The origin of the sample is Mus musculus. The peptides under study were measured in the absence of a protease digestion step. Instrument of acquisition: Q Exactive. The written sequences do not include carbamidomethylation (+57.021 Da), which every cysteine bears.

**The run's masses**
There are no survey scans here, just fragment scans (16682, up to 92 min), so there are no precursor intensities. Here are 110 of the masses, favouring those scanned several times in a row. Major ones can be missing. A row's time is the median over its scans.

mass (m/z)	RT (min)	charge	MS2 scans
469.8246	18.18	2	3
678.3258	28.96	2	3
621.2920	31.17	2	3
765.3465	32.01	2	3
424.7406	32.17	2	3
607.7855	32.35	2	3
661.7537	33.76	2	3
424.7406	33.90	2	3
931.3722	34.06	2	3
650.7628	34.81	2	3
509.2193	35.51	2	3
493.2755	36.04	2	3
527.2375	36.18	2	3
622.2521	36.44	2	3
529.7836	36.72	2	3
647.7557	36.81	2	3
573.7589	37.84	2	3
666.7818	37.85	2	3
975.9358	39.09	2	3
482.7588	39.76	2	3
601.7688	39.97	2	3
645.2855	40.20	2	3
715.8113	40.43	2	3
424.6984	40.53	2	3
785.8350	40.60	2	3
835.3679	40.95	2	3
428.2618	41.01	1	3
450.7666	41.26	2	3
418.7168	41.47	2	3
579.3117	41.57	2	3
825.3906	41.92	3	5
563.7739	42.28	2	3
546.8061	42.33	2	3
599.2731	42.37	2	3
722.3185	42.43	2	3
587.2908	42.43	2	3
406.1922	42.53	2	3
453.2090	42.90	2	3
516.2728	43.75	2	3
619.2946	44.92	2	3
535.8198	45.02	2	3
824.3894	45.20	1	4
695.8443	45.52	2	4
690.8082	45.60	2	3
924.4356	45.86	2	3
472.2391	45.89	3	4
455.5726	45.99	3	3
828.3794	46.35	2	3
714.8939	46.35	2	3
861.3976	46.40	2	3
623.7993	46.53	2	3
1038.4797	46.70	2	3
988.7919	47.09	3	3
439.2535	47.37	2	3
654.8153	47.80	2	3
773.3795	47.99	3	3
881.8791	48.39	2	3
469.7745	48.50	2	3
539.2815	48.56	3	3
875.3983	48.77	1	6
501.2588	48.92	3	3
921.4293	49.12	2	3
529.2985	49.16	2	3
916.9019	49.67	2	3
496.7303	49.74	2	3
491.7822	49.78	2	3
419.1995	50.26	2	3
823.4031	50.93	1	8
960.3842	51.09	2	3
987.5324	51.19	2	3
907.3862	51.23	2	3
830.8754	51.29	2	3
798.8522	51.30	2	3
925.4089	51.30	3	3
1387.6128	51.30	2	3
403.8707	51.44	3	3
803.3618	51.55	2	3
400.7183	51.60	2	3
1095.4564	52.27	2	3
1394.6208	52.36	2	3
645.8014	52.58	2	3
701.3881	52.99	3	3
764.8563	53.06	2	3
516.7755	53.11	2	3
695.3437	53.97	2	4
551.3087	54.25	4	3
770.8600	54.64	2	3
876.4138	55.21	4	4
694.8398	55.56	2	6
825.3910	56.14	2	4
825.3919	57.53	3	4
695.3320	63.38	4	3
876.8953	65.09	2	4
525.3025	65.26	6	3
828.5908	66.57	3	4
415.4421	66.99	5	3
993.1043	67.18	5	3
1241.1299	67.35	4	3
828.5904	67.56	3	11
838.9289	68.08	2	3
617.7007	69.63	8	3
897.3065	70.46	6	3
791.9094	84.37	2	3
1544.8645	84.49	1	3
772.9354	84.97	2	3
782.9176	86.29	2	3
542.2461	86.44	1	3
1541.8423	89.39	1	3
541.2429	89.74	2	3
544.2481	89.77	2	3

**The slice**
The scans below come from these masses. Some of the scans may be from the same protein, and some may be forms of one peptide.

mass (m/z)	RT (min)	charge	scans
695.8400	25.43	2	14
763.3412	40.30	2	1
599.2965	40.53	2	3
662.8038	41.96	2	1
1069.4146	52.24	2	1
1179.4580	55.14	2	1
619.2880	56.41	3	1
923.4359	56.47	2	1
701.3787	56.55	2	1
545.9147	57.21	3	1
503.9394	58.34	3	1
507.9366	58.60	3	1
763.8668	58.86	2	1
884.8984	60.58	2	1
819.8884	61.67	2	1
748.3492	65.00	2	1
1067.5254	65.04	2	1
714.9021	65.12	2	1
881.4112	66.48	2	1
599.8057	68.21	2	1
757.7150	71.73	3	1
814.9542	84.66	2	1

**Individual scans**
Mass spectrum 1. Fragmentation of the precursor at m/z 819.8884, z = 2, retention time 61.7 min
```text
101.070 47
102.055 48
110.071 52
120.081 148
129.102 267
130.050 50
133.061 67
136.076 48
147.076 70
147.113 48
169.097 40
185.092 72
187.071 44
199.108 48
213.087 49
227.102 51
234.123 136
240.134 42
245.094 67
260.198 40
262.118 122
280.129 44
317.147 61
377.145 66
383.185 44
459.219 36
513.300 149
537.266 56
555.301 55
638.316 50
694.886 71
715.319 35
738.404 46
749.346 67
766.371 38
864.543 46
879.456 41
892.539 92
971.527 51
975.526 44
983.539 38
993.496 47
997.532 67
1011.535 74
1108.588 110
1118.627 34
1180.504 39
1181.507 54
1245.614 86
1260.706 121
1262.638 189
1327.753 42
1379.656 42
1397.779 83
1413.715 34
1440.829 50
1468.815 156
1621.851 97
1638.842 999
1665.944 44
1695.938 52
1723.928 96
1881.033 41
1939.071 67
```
Matches: {"NFDPTANLQTKEFN": "secure"}
Source protein: Importin subunit alpha-4 (Kpna3, O35344)
Interpreted peaks: 101.070 imm. Q, 102.055 imm. E, 120.081 imm. F, 133.061 y1, 234.123 a2, 245.094 b2-NH3, 262.118 b2, 280.129 y2, 377.145 b3, 537.266 y4, 638.316 y5, 749.346 y6-NH3, 766.371 y6, 879.456 y7, 993.496 y8, 1245.614 y11-NH3, 1262.638 y11

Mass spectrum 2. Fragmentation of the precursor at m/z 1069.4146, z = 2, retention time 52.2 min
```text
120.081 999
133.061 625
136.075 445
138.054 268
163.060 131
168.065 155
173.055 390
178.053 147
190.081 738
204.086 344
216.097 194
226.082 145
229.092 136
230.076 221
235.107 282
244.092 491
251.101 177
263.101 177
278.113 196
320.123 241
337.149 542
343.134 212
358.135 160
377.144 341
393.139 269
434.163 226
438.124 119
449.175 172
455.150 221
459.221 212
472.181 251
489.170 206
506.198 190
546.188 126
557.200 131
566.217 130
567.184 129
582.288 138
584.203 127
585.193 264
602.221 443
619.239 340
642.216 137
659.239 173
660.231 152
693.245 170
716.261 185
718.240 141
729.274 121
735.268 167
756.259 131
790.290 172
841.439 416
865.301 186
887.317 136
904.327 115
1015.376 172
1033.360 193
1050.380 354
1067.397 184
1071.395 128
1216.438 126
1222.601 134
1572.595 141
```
Matches: {"NEGGNFGGGNYGGGGNYNDFGN": "probable"}
Source protein: Heterogeneous nuclear ribonucleoprotein A3 (Hnrnpa3, Q8BG05)
Interpreted peaks: 120.081 imm. F, 133.061 y1, 136.075 imm. Y, 173.055 y2-NH3, 190.081 y2, 216.097 a2, 226.082 b2-H2O, 229.092 internal-GGN, 230.076 internal-ND, 235.107 internal-DF-CO, 244.092 b2, 263.101 internal-DF, 278.113 internal-NY, 320.123 y3-NH3, 337.149 y3, 358.135 b4, 377.144 internal-NDF, 393.139 internal-YND, 434.163 y4-H2O, 449.175 internal-GNYN, 455.150 b5-NH3, 472.181 b5, 566.217 y5, 602.221 b6-NH3, 619.239 b6, 659.239 b7-NH3, 716.261 b8-NH3, 729.274 y6, 887.317 b10-NH3, 1050.380 b11-NH3, 1067.397 b11, 1071.395 y11, 1216.438 y12-H2O, 1572.595 b17

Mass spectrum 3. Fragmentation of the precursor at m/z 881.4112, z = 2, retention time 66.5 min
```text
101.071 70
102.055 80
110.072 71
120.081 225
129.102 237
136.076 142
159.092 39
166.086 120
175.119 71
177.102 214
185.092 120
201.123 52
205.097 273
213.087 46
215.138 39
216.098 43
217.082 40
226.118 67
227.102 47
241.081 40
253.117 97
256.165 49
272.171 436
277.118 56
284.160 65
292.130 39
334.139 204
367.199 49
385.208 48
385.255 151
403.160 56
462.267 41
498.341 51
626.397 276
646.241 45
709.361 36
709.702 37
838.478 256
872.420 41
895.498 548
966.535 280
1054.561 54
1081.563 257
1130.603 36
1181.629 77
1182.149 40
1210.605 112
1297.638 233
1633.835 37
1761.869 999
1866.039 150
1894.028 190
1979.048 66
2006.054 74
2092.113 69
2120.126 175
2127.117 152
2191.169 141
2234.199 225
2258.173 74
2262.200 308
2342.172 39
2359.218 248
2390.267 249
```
Matches: {"GFEMSEDAGPDGALLPR": "secure"}
Source protein: Major vault protein (Mvp, Q9EQK5)
Interpreted peaks: 102.055 imm. E, 120.081 imm. F, 175.119 y1, 177.102 a2, 185.092 internal-PD-CO, 205.097 b2, 213.087 internal-PD, 217.082 internal-SE, 226.118 internal-AGP, 272.171 y2, 277.118 internal-FE, 334.139 b3, 385.255 y3, 498.341 y4, 626.397 y6, 838.478 y8, 895.498 y9, 966.535 y10, 1081.563 y11, 1210.605 y12, 1297.638 y13

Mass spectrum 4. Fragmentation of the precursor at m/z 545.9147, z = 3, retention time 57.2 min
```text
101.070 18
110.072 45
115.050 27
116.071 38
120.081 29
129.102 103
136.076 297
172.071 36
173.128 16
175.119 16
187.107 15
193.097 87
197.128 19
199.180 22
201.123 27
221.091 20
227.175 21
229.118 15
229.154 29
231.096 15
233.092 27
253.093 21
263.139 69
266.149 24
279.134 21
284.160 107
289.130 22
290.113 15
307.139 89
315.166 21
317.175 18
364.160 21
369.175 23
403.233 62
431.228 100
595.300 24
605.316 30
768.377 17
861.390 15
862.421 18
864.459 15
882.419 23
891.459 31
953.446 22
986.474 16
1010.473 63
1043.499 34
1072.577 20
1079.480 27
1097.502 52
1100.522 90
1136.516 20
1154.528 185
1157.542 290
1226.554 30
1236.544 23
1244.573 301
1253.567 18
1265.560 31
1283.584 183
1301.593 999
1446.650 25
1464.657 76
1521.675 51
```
Matches: {"GGGYGSGGGSGGYGSRRF": "probable"}
Source protein: Heterogeneous nuclear ribonucleoprotein A3 (Hnrnpa3, Q8BG05)
Interpreted peaks: 115.050 b2, 120.081 imm. F, 136.076 imm. Y, 172.071 b3, 193.097 internal-GY-CO, 221.091 internal-GY, 605.316 y5-NH3, 768.377 y6-NH3, 882.419 y8-NH3, 986.474 y9, 1043.499 y10, 1100.522 y11, 1157.542 y12, 1226.554 y13-H2O, 1244.573 y13, 1283.584 y14-H2O, 1301.593 y14, 1446.650 y15-H2O, 1464.657 y15, 1521.675 y16

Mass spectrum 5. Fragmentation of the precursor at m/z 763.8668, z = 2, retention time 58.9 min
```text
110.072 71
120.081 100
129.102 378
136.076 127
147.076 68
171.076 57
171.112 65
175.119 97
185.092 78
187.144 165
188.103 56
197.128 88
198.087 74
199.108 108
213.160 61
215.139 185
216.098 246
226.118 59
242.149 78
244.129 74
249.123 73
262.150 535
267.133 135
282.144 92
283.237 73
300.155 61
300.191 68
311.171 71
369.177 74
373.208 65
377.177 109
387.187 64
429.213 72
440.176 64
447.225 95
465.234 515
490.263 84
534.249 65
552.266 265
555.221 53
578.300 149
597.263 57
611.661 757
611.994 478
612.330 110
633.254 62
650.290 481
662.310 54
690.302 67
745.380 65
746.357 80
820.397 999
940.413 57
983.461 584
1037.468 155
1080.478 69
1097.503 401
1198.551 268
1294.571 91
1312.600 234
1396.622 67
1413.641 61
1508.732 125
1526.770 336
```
Matches: {"ITNTNYGICLDSR": "secure"}
Source protein: Colipase (Clps, Q9CQC2)
Interpreted peaks: 136.076 imm. Y, 171.112 internal-GI, 175.119 y1, 187.144 a2, 188.103 internal-TN-CO, 197.128 b2-H2O, 198.087 internal-TN-H2O, 215.139 b2, 216.098 internal-TN, 262.150 y2, 311.171 b3-H2O, 377.177 y3, 490.263 y4, 650.290 y5, 690.302 b6-NH3, 820.397 y7, 983.461 y8, 1037.468 b9, 1080.478 y9-NH3, 1097.503 y9, 1198.551 y10, 1312.600 y11, 1396.622 y12-NH3, 1413.641 y12

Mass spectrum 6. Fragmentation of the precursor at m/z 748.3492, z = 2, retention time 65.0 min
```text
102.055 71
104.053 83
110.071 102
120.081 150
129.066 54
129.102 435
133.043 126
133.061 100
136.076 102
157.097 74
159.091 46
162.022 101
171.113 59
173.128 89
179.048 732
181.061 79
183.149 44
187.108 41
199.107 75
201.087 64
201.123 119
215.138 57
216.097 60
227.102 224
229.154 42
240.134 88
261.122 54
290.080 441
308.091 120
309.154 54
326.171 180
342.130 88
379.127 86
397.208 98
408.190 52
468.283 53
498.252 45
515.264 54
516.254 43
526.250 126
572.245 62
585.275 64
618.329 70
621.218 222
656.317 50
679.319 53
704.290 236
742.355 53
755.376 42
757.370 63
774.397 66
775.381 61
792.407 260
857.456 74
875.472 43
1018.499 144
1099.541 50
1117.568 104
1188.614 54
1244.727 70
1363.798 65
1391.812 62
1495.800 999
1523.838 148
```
Matches: {"MKGNFTLPEVAEC": "secure"}
Source protein: Heterogeneous nuclear ribonucleoprotein U (Hnrnpu, Q8VEK3)
Interpreted peaks: 102.055 imm. E, 104.053 imm. M, 120.081 imm. F, 133.043 imm. C(cam), 179.048 y1, 290.080 y2-H2O, 308.091 y2, 326.171 internal-PEV, 379.127 y3, 397.208 internal-PEVA, 526.250 internal-PEVAE, 679.319 b6, 704.290 y6, 774.397 b7-H2O, 775.381 b7-NH3, 792.407 b7, 1018.499 b9, 1117.568 b10, 1188.614 b11

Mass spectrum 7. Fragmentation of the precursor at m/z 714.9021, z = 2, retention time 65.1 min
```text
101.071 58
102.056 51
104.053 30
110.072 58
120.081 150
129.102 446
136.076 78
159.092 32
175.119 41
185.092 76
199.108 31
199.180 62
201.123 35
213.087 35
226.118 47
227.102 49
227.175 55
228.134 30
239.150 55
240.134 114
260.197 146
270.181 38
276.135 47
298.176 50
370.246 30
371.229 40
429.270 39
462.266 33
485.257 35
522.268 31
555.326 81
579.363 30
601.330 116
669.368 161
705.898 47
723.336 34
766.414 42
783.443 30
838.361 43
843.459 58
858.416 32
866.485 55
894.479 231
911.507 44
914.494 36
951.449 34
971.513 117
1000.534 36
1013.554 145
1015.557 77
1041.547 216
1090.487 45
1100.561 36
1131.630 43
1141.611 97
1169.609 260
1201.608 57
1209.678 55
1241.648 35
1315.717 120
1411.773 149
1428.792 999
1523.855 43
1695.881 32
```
Matches: {"[Acetyl]-AALTRNPQFQKL": "secure"}
Source protein: Glucose-6-phosphate isomerase (Gpi, P06745)
Interpreted peaks: 101.071 imm. Q, 120.081 imm. F, 185.092 b2, 260.197 y2, 270.181 a3, 298.176 b3, 370.246 y3-H2O, 371.229 y3-NH3, 555.326 b5, 669.368 b6, 705.898 parent-H2O²⁺, 766.414 b7, 866.485 a8, 894.479 b8, 1013.554 y8-NH3, 1041.547 b9, 1131.630 y9, 1141.611 a10, 1169.609 b10, 1428.792 parent

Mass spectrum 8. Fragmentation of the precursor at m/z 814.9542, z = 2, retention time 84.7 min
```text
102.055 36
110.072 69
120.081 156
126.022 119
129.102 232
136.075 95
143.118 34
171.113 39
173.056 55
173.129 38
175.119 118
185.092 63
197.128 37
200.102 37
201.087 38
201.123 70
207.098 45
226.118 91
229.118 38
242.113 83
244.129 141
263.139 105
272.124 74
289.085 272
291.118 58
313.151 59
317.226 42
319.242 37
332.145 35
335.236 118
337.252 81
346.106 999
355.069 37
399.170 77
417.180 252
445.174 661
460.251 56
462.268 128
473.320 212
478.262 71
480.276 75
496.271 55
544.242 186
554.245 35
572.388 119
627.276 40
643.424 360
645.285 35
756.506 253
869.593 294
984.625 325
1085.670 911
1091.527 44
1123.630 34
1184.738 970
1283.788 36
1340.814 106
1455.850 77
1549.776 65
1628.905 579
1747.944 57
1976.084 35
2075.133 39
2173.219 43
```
Matches: {"EM[Oxidation]APVTIDLVKRQL": "favoured", "EM[Oxidation]PAVTIDLVKRQL": "outside chance"}
Source protein: PAX3- and PAX7-binding protein 1 (Paxbp1, P58501), if the peptide is right
Interpreted peaks, assuming the first: 102.055 a1, 417.180 a4, 445.174 b4, 544.242 b5, 627.276 b6-H2O, 643.424 y5, 645.285 b6, 756.506 y6, 984.625 y8, 1085.670 y9, 1184.738 y10, 1628.905 parent

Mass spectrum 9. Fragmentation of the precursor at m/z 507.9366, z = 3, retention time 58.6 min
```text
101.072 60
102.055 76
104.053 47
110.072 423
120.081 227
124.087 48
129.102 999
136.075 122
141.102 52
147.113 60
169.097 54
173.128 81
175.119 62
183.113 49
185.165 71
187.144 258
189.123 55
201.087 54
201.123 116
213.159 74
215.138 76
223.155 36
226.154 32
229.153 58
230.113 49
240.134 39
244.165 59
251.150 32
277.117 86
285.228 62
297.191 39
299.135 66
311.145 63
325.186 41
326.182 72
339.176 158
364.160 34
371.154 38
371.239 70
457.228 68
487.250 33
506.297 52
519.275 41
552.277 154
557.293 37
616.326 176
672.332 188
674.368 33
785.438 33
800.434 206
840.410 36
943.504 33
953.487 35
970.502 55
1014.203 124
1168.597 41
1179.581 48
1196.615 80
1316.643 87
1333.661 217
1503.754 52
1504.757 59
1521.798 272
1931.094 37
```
Matches: {"KAEVEGKDLPEHAV": "probable"}
Source protein: Heterogeneous nuclear ribonucleoprotein U (Hnrnpu, Q8VEK3)
Interpreted peaks: 102.055 imm. E, 110.072 imm. H, 183.113 b2-NH3, 189.123 y2, 326.182 y3, 364.160 internal-PEH, 552.277 y5, 557.293 b5, 840.410 b8-NH3, 953.487 b9-NH3, 1179.581 b11-NH3, 1196.615 b11, 1316.643 b12-NH3, 1333.661 b12, 1521.798 parent

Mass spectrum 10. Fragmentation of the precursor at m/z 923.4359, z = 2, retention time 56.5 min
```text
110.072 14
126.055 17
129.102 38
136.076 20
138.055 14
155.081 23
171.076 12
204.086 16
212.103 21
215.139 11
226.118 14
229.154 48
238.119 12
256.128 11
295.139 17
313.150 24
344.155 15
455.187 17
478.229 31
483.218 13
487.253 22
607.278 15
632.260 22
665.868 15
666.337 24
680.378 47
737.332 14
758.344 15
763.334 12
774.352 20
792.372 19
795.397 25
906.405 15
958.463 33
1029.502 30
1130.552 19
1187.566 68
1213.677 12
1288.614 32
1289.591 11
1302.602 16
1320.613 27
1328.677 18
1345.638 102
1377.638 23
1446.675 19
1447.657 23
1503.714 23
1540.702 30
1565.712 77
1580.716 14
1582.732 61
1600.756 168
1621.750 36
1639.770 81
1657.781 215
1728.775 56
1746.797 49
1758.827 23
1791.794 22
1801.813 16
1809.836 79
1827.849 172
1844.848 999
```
Matches: {"STGPGTGTGTAYDRKDYV": "secure"}
Source protein: Claudin-3 (Cldn3, Q9Z0G9)
Interpreted peaks: 136.076 imm. Y, 171.076 b2-H2O, 212.103 internal-GPG, 238.119 internal-TGP-H2O, 256.128 internal-TGP, 313.150 internal-TGPG, 483.218 b6-H2O, 680.378 y5, 774.352 b16-H2O²⁺, 792.372 y15-NH3²⁺, 795.397 y6, 958.463 y7, 1029.502 y8, 1130.552 y9, 1187.566 y10, 1288.614 y11, 1345.638 y12, 1446.675 y13, 1503.714 y14, 1565.712 b16, 1582.732 y15-H2O, 1600.756 y15, 1639.770 y16-H2O, 1657.781 y16, 1728.775 b17, 1758.827 y17

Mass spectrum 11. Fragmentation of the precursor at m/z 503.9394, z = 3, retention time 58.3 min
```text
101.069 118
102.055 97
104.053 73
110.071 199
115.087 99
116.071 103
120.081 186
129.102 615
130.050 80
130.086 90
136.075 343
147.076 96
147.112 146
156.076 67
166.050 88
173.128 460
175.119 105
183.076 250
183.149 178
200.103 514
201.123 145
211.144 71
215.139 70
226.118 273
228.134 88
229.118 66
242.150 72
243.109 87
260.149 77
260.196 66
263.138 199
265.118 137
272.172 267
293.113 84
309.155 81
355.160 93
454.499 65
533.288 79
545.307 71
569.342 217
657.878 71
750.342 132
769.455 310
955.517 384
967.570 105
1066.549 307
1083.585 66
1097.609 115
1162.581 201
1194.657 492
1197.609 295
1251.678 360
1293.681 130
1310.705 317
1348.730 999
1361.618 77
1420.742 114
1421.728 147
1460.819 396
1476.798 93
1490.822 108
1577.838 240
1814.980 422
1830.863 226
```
Matches: {"AQINQGESITHALK": "secure"}
Source protein: Adenylyl cyclase-associated protein 1 (Cap1, P40124)
Interpreted peaks: 101.069 imm. Q, 102.055 imm. E, 110.071 imm. H, 129.102 y1-H2O, 130.086 y1-NH3, 147.112 y1, 183.076 b2-NH3, 200.103 b2, 260.196 y2, 533.288 y10-H2O²⁺, 569.342 y5, 769.455 y7, 955.517 y9, 1066.549 y10-NH3, 1083.585 y10, 1197.609 y11, 1293.681 y12-NH3, 1310.705 y12, 1420.742 y13-H2O, 1421.728 y13-NH3

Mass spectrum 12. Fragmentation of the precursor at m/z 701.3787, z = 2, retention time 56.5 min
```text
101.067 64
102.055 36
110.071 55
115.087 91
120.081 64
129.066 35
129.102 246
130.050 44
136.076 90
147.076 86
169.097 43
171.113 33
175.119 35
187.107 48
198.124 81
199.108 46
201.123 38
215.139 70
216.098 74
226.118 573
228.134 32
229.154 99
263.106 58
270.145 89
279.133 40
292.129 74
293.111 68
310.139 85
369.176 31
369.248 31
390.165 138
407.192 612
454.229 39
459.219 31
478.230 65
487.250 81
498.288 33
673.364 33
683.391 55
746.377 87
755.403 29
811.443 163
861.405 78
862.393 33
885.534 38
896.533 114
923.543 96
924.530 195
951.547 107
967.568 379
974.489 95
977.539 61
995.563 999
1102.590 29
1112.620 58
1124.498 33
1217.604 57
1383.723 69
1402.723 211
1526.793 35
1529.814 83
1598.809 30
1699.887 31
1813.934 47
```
Matches: {"TPLRSQQLAPQY": "secure"}
Source protein: Filamin-A (Flna, Q8BTM8)
Interpreted peaks: 136.076 imm. Y, 171.113 a2, 199.108 b2, 292.129 y2-H2O, 293.111 y2-NH3, 310.139 y2, 390.165 y3-NH3, 407.192 y3, 478.230 y4, 498.288 b9²⁺, 683.391 b6, 811.443 b7, 896.533 a8, 924.530 b8, 967.568 a9, 977.539 b9-H2O, 995.563 b9

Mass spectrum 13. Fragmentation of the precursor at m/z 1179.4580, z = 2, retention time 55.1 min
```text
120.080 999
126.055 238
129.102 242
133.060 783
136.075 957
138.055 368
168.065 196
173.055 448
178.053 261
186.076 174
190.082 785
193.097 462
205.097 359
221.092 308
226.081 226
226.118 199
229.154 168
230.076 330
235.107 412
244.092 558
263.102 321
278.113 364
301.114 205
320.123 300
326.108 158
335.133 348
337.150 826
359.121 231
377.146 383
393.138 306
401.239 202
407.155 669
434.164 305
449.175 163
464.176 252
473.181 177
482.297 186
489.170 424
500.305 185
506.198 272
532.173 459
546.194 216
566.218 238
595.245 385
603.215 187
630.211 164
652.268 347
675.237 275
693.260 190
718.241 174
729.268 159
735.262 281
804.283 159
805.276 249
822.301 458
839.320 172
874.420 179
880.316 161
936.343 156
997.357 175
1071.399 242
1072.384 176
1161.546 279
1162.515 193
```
Relative to scan 2, the neutral mass is about 220.09 Da heavier. The peaks in common include scan 2's y1, y2, y3, y5 and y11. Moved by the same mass: that scan's b2 to 464.176 (b4 here).
Matches: {"GYNEGGNFGGGNYGGGGNYNDFGN": "probable"}
Source protein: Heterogeneous nuclear ribonucleoprotein A3 (Hnrnpa3, Q8BG05)
Interpreted peaks: 120.080 imm. F, 133.060 y1, 136.075 imm. Y, 173.055 y2-NH3, 190.082 y2, 193.097 a2, 205.097 internal-FG, 221.092 b2, 226.081 internal-NE-H2O, 230.076 internal-ND, 235.107 internal-DF-CO, 244.092 internal-NE, 263.102 internal-DF, 278.113 internal-YN, 301.114 internal-NEG, 320.123 y3-NH3, 335.133 b3, 337.150 y3, 377.146 internal-NDF, 393.138 internal-YND, 407.155 internal-YNE, 434.164 y4-H2O, 449.175 internal-GNYN, 464.176 b4, 566.218 y5, 675.237 b7-NH3, 822.301 b8-NH3, 936.343 b10-NH3, 997.357 y10-NH3, 1071.399 y11

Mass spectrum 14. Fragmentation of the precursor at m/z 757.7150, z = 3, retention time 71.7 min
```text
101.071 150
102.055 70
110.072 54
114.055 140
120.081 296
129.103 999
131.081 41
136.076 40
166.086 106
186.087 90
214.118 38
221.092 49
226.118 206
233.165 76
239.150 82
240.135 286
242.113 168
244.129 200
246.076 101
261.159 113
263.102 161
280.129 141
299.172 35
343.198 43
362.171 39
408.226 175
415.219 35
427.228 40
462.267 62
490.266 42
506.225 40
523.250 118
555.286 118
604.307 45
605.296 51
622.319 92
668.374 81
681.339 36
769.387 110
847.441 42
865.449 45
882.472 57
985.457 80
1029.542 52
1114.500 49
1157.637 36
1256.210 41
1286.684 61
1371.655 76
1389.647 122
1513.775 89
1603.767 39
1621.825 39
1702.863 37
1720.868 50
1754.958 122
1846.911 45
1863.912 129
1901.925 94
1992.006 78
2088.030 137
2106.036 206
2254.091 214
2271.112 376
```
Matches: {"[Acetyl]-AQKGQLSDDEKFLFVDKNF": "secure"}
Source protein: Myosin-11 (Myh11, O08638)
Interpreted peaks: 101.071 imm. Q, 102.055 imm. E, 114.055 b1, 120.081 imm. F, 166.086 y1, 186.087 internal-GQ, 214.118 b4²⁺, 233.165 internal-FL-CO, 242.113 b2, 244.129 internal-DK, 261.159 internal-FL, 263.102 y2-NH3, 280.129 y2, 299.172 internal-GQL, 343.198 internal-VDK, 362.171 internal-FVD, 408.226 y3, 427.228 b4, 490.266 internal-FVDK, 506.225 y4-NH3, 523.250 y4, 555.286 b5, 604.307 y5-H2O, 605.296 y5-NH3, 622.319 y5, 668.374 b6, 769.387 y6, 865.449 y7-NH3, 882.472 y7, 985.457 b9, 1029.542 y8, 1114.500 b10, 1157.637 y9, 1286.684 y10, 1371.655 b12-H2O, 1603.767 y13, 1863.912 b16, 1901.925 y16, 1992.006 b17, 2088.030 b18-H2O, 2106.036 b18

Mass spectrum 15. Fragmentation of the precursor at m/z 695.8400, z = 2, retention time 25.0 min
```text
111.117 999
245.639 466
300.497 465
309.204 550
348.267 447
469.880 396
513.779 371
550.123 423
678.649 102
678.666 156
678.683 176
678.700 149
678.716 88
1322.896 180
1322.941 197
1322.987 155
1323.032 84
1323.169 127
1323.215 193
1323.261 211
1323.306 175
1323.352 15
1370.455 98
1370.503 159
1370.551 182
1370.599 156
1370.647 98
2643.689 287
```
Matches: no peptide assigned

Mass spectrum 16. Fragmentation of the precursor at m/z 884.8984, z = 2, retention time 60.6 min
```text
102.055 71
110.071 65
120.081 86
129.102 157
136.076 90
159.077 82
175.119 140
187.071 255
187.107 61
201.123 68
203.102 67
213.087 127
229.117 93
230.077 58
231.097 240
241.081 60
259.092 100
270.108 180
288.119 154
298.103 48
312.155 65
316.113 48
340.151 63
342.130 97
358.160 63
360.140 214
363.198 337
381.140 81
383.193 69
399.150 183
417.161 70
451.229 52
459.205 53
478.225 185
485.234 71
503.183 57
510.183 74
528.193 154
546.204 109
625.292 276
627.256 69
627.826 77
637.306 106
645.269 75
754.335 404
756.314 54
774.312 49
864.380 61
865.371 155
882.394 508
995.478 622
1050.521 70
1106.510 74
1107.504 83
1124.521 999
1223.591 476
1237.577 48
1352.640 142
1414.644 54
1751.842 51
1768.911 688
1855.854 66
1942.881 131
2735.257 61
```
Matches: {"GETEEVELQEFDSTR": "secure"}
Source protein: DnaJ homolog subfamily A member 2 (Dnaja2, Q9QYJ0)
Interpreted peaks: 102.055 imm. E, 120.081 imm. F, 159.077 a2, 175.119 y1, 187.071 b2, 201.123 internal-EV-CO, 203.102 internal-ET-CO, 213.087 internal-ET-H2O, 229.117 internal-EV, 231.097 internal-ET, 241.081 internal-EE-H2O, 259.092 internal-EE, 270.108 b3-H2O, 288.119 b3, 340.151 internal-EEV-H2O, 342.130 internal-ETE-H2O, 358.160 internal-EEV, 360.140 internal-ETE, 363.198 y3, 399.150 b4-H2O, 417.161 b4, 459.205 internal-TEEV, 478.225 y4, 528.193 b5-H2O, 546.204 b5, 625.292 y5, 627.256 b6-H2O, 645.269 b6, 754.335 y6, 774.312 b7, 864.380 y7-H2O, 865.371 y7-NH3, 882.394 y7, 995.478 y8, 1106.510 y9-H2O, 1107.504 y9-NH3, 1124.521 y9, 1223.591 y10, 1352.640 y11

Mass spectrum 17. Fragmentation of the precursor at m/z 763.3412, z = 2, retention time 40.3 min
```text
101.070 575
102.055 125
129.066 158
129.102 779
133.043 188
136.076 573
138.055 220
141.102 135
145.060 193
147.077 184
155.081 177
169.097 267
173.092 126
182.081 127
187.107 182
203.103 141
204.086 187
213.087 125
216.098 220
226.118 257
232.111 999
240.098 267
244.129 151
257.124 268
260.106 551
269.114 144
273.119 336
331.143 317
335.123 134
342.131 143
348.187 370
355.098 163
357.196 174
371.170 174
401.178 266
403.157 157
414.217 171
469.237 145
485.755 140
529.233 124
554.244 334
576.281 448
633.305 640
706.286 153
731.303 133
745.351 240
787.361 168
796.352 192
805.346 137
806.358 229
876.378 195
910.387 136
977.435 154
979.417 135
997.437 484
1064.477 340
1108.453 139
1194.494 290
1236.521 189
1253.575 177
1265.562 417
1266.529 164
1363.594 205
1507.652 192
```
Matches: {"SGQQQSNYGPMKGGS": "secure"}
Source protein: Heterogeneous nuclear ribonucleoprotein A3 (Hnrnpa3, Q8BG05)
Interpreted peaks: 101.070 imm. Q, 136.076 imm. Y, 145.060 b2, 273.119 b3, 348.187 y4, 357.196 internal-PMK, 401.178 b4, 414.217 internal-GPMK, 529.233 b5, 554.244 y11-H2O²⁺, 576.281 y6, 633.305 y7, 796.352 y8, 979.417 y10-H2O, 997.437 y10, 1108.453 y11-NH3, 1236.521 y12-NH3, 1253.575 y12, 1363.594 b13

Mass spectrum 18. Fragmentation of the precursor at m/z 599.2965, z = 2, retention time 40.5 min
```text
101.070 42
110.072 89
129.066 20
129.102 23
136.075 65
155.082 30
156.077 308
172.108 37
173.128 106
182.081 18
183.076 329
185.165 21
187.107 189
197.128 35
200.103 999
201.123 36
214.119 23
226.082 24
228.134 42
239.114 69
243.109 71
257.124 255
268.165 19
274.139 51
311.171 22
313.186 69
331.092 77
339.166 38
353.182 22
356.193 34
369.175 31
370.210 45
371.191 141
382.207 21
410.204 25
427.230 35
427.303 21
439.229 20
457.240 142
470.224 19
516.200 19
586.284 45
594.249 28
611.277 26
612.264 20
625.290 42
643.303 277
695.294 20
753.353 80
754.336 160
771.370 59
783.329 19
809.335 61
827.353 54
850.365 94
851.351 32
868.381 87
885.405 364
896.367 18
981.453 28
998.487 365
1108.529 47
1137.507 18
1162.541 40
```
Against scan 11, the neutral mass is about 312.22 Da lighter. The peaks in common include that scan's b2. Moved by the same mass: that scan's y5 to 257.124 (y2 here), y7 to 457.240 (y4 here), y9 to 643.303 (y6 here), y10 to 771.370 (y7 here), y11 to 885.405 (y8 here).
Matches: {"AQINQGESITH": "secure"}
Source protein: Adenylyl cyclase-associated protein 1 (Cap1, P40124)
Interpreted peaks: 101.070 imm. Q, 110.072 imm. H, 156.077 y1, 172.108 a2, 173.128 internal-SI-CO, 183.076 b2-NH3, 200.103 b2, 201.123 internal-SI, 228.134 internal-IN, 239.114 y2-H2O, 243.109 internal-NQ, 257.124 y2, 313.186 b3, 356.193 internal-QIN, 370.210 y3, 410.204 b4-NH3, 427.230 b4, 439.229 y4-H2O, 457.240 y4, 586.284 y5, 625.290 y6-H2O, 643.303 y6, 753.353 y7-H2O, 754.336 y7-NH3, 771.370 y7, 868.381 y8-NH3, 885.405 y8, 981.453 y9-NH3, 998.487 y9, 1108.529 y10-H2O

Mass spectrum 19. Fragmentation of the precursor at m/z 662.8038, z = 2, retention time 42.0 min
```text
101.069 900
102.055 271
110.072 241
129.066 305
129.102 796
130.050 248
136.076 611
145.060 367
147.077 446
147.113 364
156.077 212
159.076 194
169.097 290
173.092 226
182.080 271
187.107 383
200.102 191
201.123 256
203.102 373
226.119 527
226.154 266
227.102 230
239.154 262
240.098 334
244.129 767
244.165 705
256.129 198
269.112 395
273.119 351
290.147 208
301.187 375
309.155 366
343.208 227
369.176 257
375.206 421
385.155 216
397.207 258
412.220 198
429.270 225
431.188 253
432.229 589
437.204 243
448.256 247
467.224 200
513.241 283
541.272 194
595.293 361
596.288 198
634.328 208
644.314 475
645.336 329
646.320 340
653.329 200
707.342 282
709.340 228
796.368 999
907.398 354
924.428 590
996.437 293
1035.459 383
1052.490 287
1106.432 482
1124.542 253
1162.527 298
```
Compared with scan 17, this peptide measures about 201.07 Da lighter. Shared peaks include scan 17's b2 and b3. Shifted by that mass: scan 17's y4 to 147.113 (y1 here), y6 to 375.206 (y3 here), y7 to 432.229 (y4 here), y10 to 796.368 (y7 here), y12 to 1052.490 (y9 here).
Matches: {"SGQQQSNYGPMK": "secure"}
Source protein: Heterogeneous nuclear ribonucleoprotein A3 (Hnrnpa3, Q8BG05)
Interpreted peaks: 129.102 y1-H2O, 136.076 imm. Y, 145.060 b2, 147.113 y1, 273.119 b3, 375.206 y3, 432.229 y4, 595.293 y5, 709.340 y6, 796.368 y7, 907.398 y8-NH3, 924.428 y8, 1035.459 y9-NH3, 1052.490 y9, 1162.527 y10-H2O

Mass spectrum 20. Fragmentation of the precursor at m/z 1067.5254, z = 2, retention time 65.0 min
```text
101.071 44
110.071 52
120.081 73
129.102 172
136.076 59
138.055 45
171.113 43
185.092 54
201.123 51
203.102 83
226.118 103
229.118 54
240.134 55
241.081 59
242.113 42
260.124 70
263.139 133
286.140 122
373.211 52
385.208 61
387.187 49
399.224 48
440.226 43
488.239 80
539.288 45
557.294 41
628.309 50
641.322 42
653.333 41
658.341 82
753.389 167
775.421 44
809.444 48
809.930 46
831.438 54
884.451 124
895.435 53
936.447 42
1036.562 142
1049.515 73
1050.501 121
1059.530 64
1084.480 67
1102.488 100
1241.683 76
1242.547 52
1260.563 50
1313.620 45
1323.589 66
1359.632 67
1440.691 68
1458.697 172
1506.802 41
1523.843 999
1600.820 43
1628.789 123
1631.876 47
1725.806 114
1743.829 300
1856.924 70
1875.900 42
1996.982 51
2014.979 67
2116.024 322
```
Matches: {"EEEDKKEDVGTVVGIDLGTT": "probable"}
Source protein: Endoplasmic reticulum chaperone BiP (Hspa5, P20029)
Interpreted peaks: 203.102 y2-H2O, 241.081 b2-H2O, 260.124 y3-H2O, 286.140 internal-GID, 373.211 y4-H2O, 385.208 internal-VGID, 387.187 internal-DLGT, 399.224 internal-GIDL, 488.239 y5-H2O, 658.341 y7-H2O, 775.421 y8, 1084.480 b9-H2O, 1102.488 b9, 1242.547 b11-H2O, 1260.563 b11, 1359.632 b12, 1440.691 b13-H2O, 1458.697 b13, 1628.789 b15, 1631.876 y16, 1725.806 b16-H2O, 1743.829 b16, 1856.924 b17, 1996.982 b19-H2O, 2014.979 b19

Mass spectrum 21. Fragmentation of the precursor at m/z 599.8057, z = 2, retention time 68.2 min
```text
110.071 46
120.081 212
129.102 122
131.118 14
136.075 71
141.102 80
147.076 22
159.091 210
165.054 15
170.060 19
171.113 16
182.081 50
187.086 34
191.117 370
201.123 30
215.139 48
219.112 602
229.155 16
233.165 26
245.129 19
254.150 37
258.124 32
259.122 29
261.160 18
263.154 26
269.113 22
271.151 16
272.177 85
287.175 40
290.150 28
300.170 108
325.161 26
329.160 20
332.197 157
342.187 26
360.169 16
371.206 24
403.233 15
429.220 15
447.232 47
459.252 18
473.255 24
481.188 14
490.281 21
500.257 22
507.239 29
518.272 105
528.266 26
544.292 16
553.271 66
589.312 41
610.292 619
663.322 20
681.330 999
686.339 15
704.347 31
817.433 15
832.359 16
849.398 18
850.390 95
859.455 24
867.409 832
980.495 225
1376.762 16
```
Matches: {"AFLWAGGRASY": "secure"}
Source protein: Heterogeneous nuclear ribonucleoprotein U (Hnrnpu, Q8VEK3)
Interpreted peaks: 120.081 imm. F, 136.075 imm. Y, 159.091 imm. W, 182.081 y1, 191.117 a2, 219.112 b2, 233.165 internal-FL-CO, 258.124 internal-WA, 261.160 internal-FL, 269.113 y2, 271.151 internal-GGR, 272.177 internal-LW-CO, 300.170 internal-LW, 332.197 b3, 342.187 internal-AGGR, 371.206 internal-LWA, 490.281 a4, 518.272 b4, 553.271 y5, 589.312 b5, 610.292 y6, 663.322 y7-H2O, 681.330 y7, 849.398 y8-H2O, 850.390 y8-NH3, 859.455 b8, 867.409 y8, 980.495 y9

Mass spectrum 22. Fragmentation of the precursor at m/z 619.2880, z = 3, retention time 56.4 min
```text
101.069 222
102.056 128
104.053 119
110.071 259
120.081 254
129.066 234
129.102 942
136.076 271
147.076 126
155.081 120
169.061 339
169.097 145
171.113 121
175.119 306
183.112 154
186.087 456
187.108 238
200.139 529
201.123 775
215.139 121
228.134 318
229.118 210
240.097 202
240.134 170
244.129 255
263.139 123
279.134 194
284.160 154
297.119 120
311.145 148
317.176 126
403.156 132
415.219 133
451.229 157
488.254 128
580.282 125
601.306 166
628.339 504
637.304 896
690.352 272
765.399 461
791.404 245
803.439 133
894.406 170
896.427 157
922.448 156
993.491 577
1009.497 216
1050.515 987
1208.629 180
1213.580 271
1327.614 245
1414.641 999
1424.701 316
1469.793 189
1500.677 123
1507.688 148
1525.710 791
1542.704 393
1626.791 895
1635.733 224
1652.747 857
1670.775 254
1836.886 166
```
Matches: {"GQQQSNYGPMKGGSFGGR": "secure"}
Source protein: Heterogeneous nuclear ribonucleoprotein A3 (Hnrnpa3, Q8BG05)
Interpreted peaks: 104.053 imm. M, 120.081 imm. F, 136.076 imm. Y, 155.081 internal-GP, 169.061 b2-NH3, 175.119 y1, 186.087 b2, 297.119 b3-NH3, 580.282 y6, 637.304 y7, 765.399 y8, 896.427 y9, 993.491 y10, 1050.515 y11, 1213.580 y12, 1327.614 y13, 1414.641 y14, 1525.710 y15-NH3, 1542.704 y15, 1652.747 y16-H2O, 1670.775 y16

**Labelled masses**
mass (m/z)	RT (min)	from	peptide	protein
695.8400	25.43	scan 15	unlabelled	-
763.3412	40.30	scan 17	SGQQQSNYGPMKGGS	Hnrnpa3
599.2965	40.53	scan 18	AQINQGESITH	Cap1
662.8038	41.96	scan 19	SGQQQSNYGPMK	Hnrnpa3
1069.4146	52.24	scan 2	NEGGNFGGGNYGGGGNYNDFGN	Hnrnpa3
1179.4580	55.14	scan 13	GYNEGGNFGGGNYGGGGNYNDFGN	Hnrnpa3
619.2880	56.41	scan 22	GQQQSNYGPMKGGSFGGR	Hnrnpa3
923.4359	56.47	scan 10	STGPGTGTGTAYDRKDYV	Cldn3
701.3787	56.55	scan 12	TPLRSQQLAPQY	Flna
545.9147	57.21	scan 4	GGGYGSGGGSGGYGSRRF	Hnrnpa3
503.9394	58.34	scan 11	AQINQGESITHALK	Cap1
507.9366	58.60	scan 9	KAEVEGKDLPEHAV	Hnrnpu
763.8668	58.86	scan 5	ITNTNYGICLDSR	Clps
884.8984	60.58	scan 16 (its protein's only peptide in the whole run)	GETEEVELQEFDSTR	Dnaja2 (rests on one peptide)
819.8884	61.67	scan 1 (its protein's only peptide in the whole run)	NFDPTANLQTKEFN	Kpna3 (rests on one peptide)
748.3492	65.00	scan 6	MKGNFTLPEVAEC	Hnrnpu
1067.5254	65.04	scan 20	EEEDKKEDVGTVVGIDLGTT	Hspa5
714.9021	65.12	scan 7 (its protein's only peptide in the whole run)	[Acetyl]-AALTRNPQFQKL	Gpi (rests on one peptide)
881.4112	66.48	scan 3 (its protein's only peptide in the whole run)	GFEMSEDAGPDGALLPR	Mvp (rests on one peptide)
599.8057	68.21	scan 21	AFLWAGGRASY	Hnrnpu
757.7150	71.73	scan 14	[Acetyl]-AQKGQLSDDEKFLFVDKNF	Myh11
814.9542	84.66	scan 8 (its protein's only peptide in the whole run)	EM[Oxidation]APVTIDLVKRQL (uncertain)	Paxbp1, if the peptide is right (rests on one peptide)

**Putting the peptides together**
- Scans 2, 4, 13, 17, 19 and 22: 6 peptides of Heterogeneous nuclear ribonucleoprotein A3 (Hnrnpa3, Q8BG05). These scans cover residues 312-335, 337-355 and 362-379 of its 379 residues.
- Scans 6, 9 and 21: 3 peptides of Heterogeneous nuclear ribonucleoprotein U (Hnrnpu, Q8VEK3). These scans cover residues 293-303, 596-609 and 612-624 of its 800 residues.
- Scans 11 and 18: 2 peptides of Adenylyl cyclase-associated protein 1 (Cap1, P40124). These scans cover residues 258-271 of its 474 residues.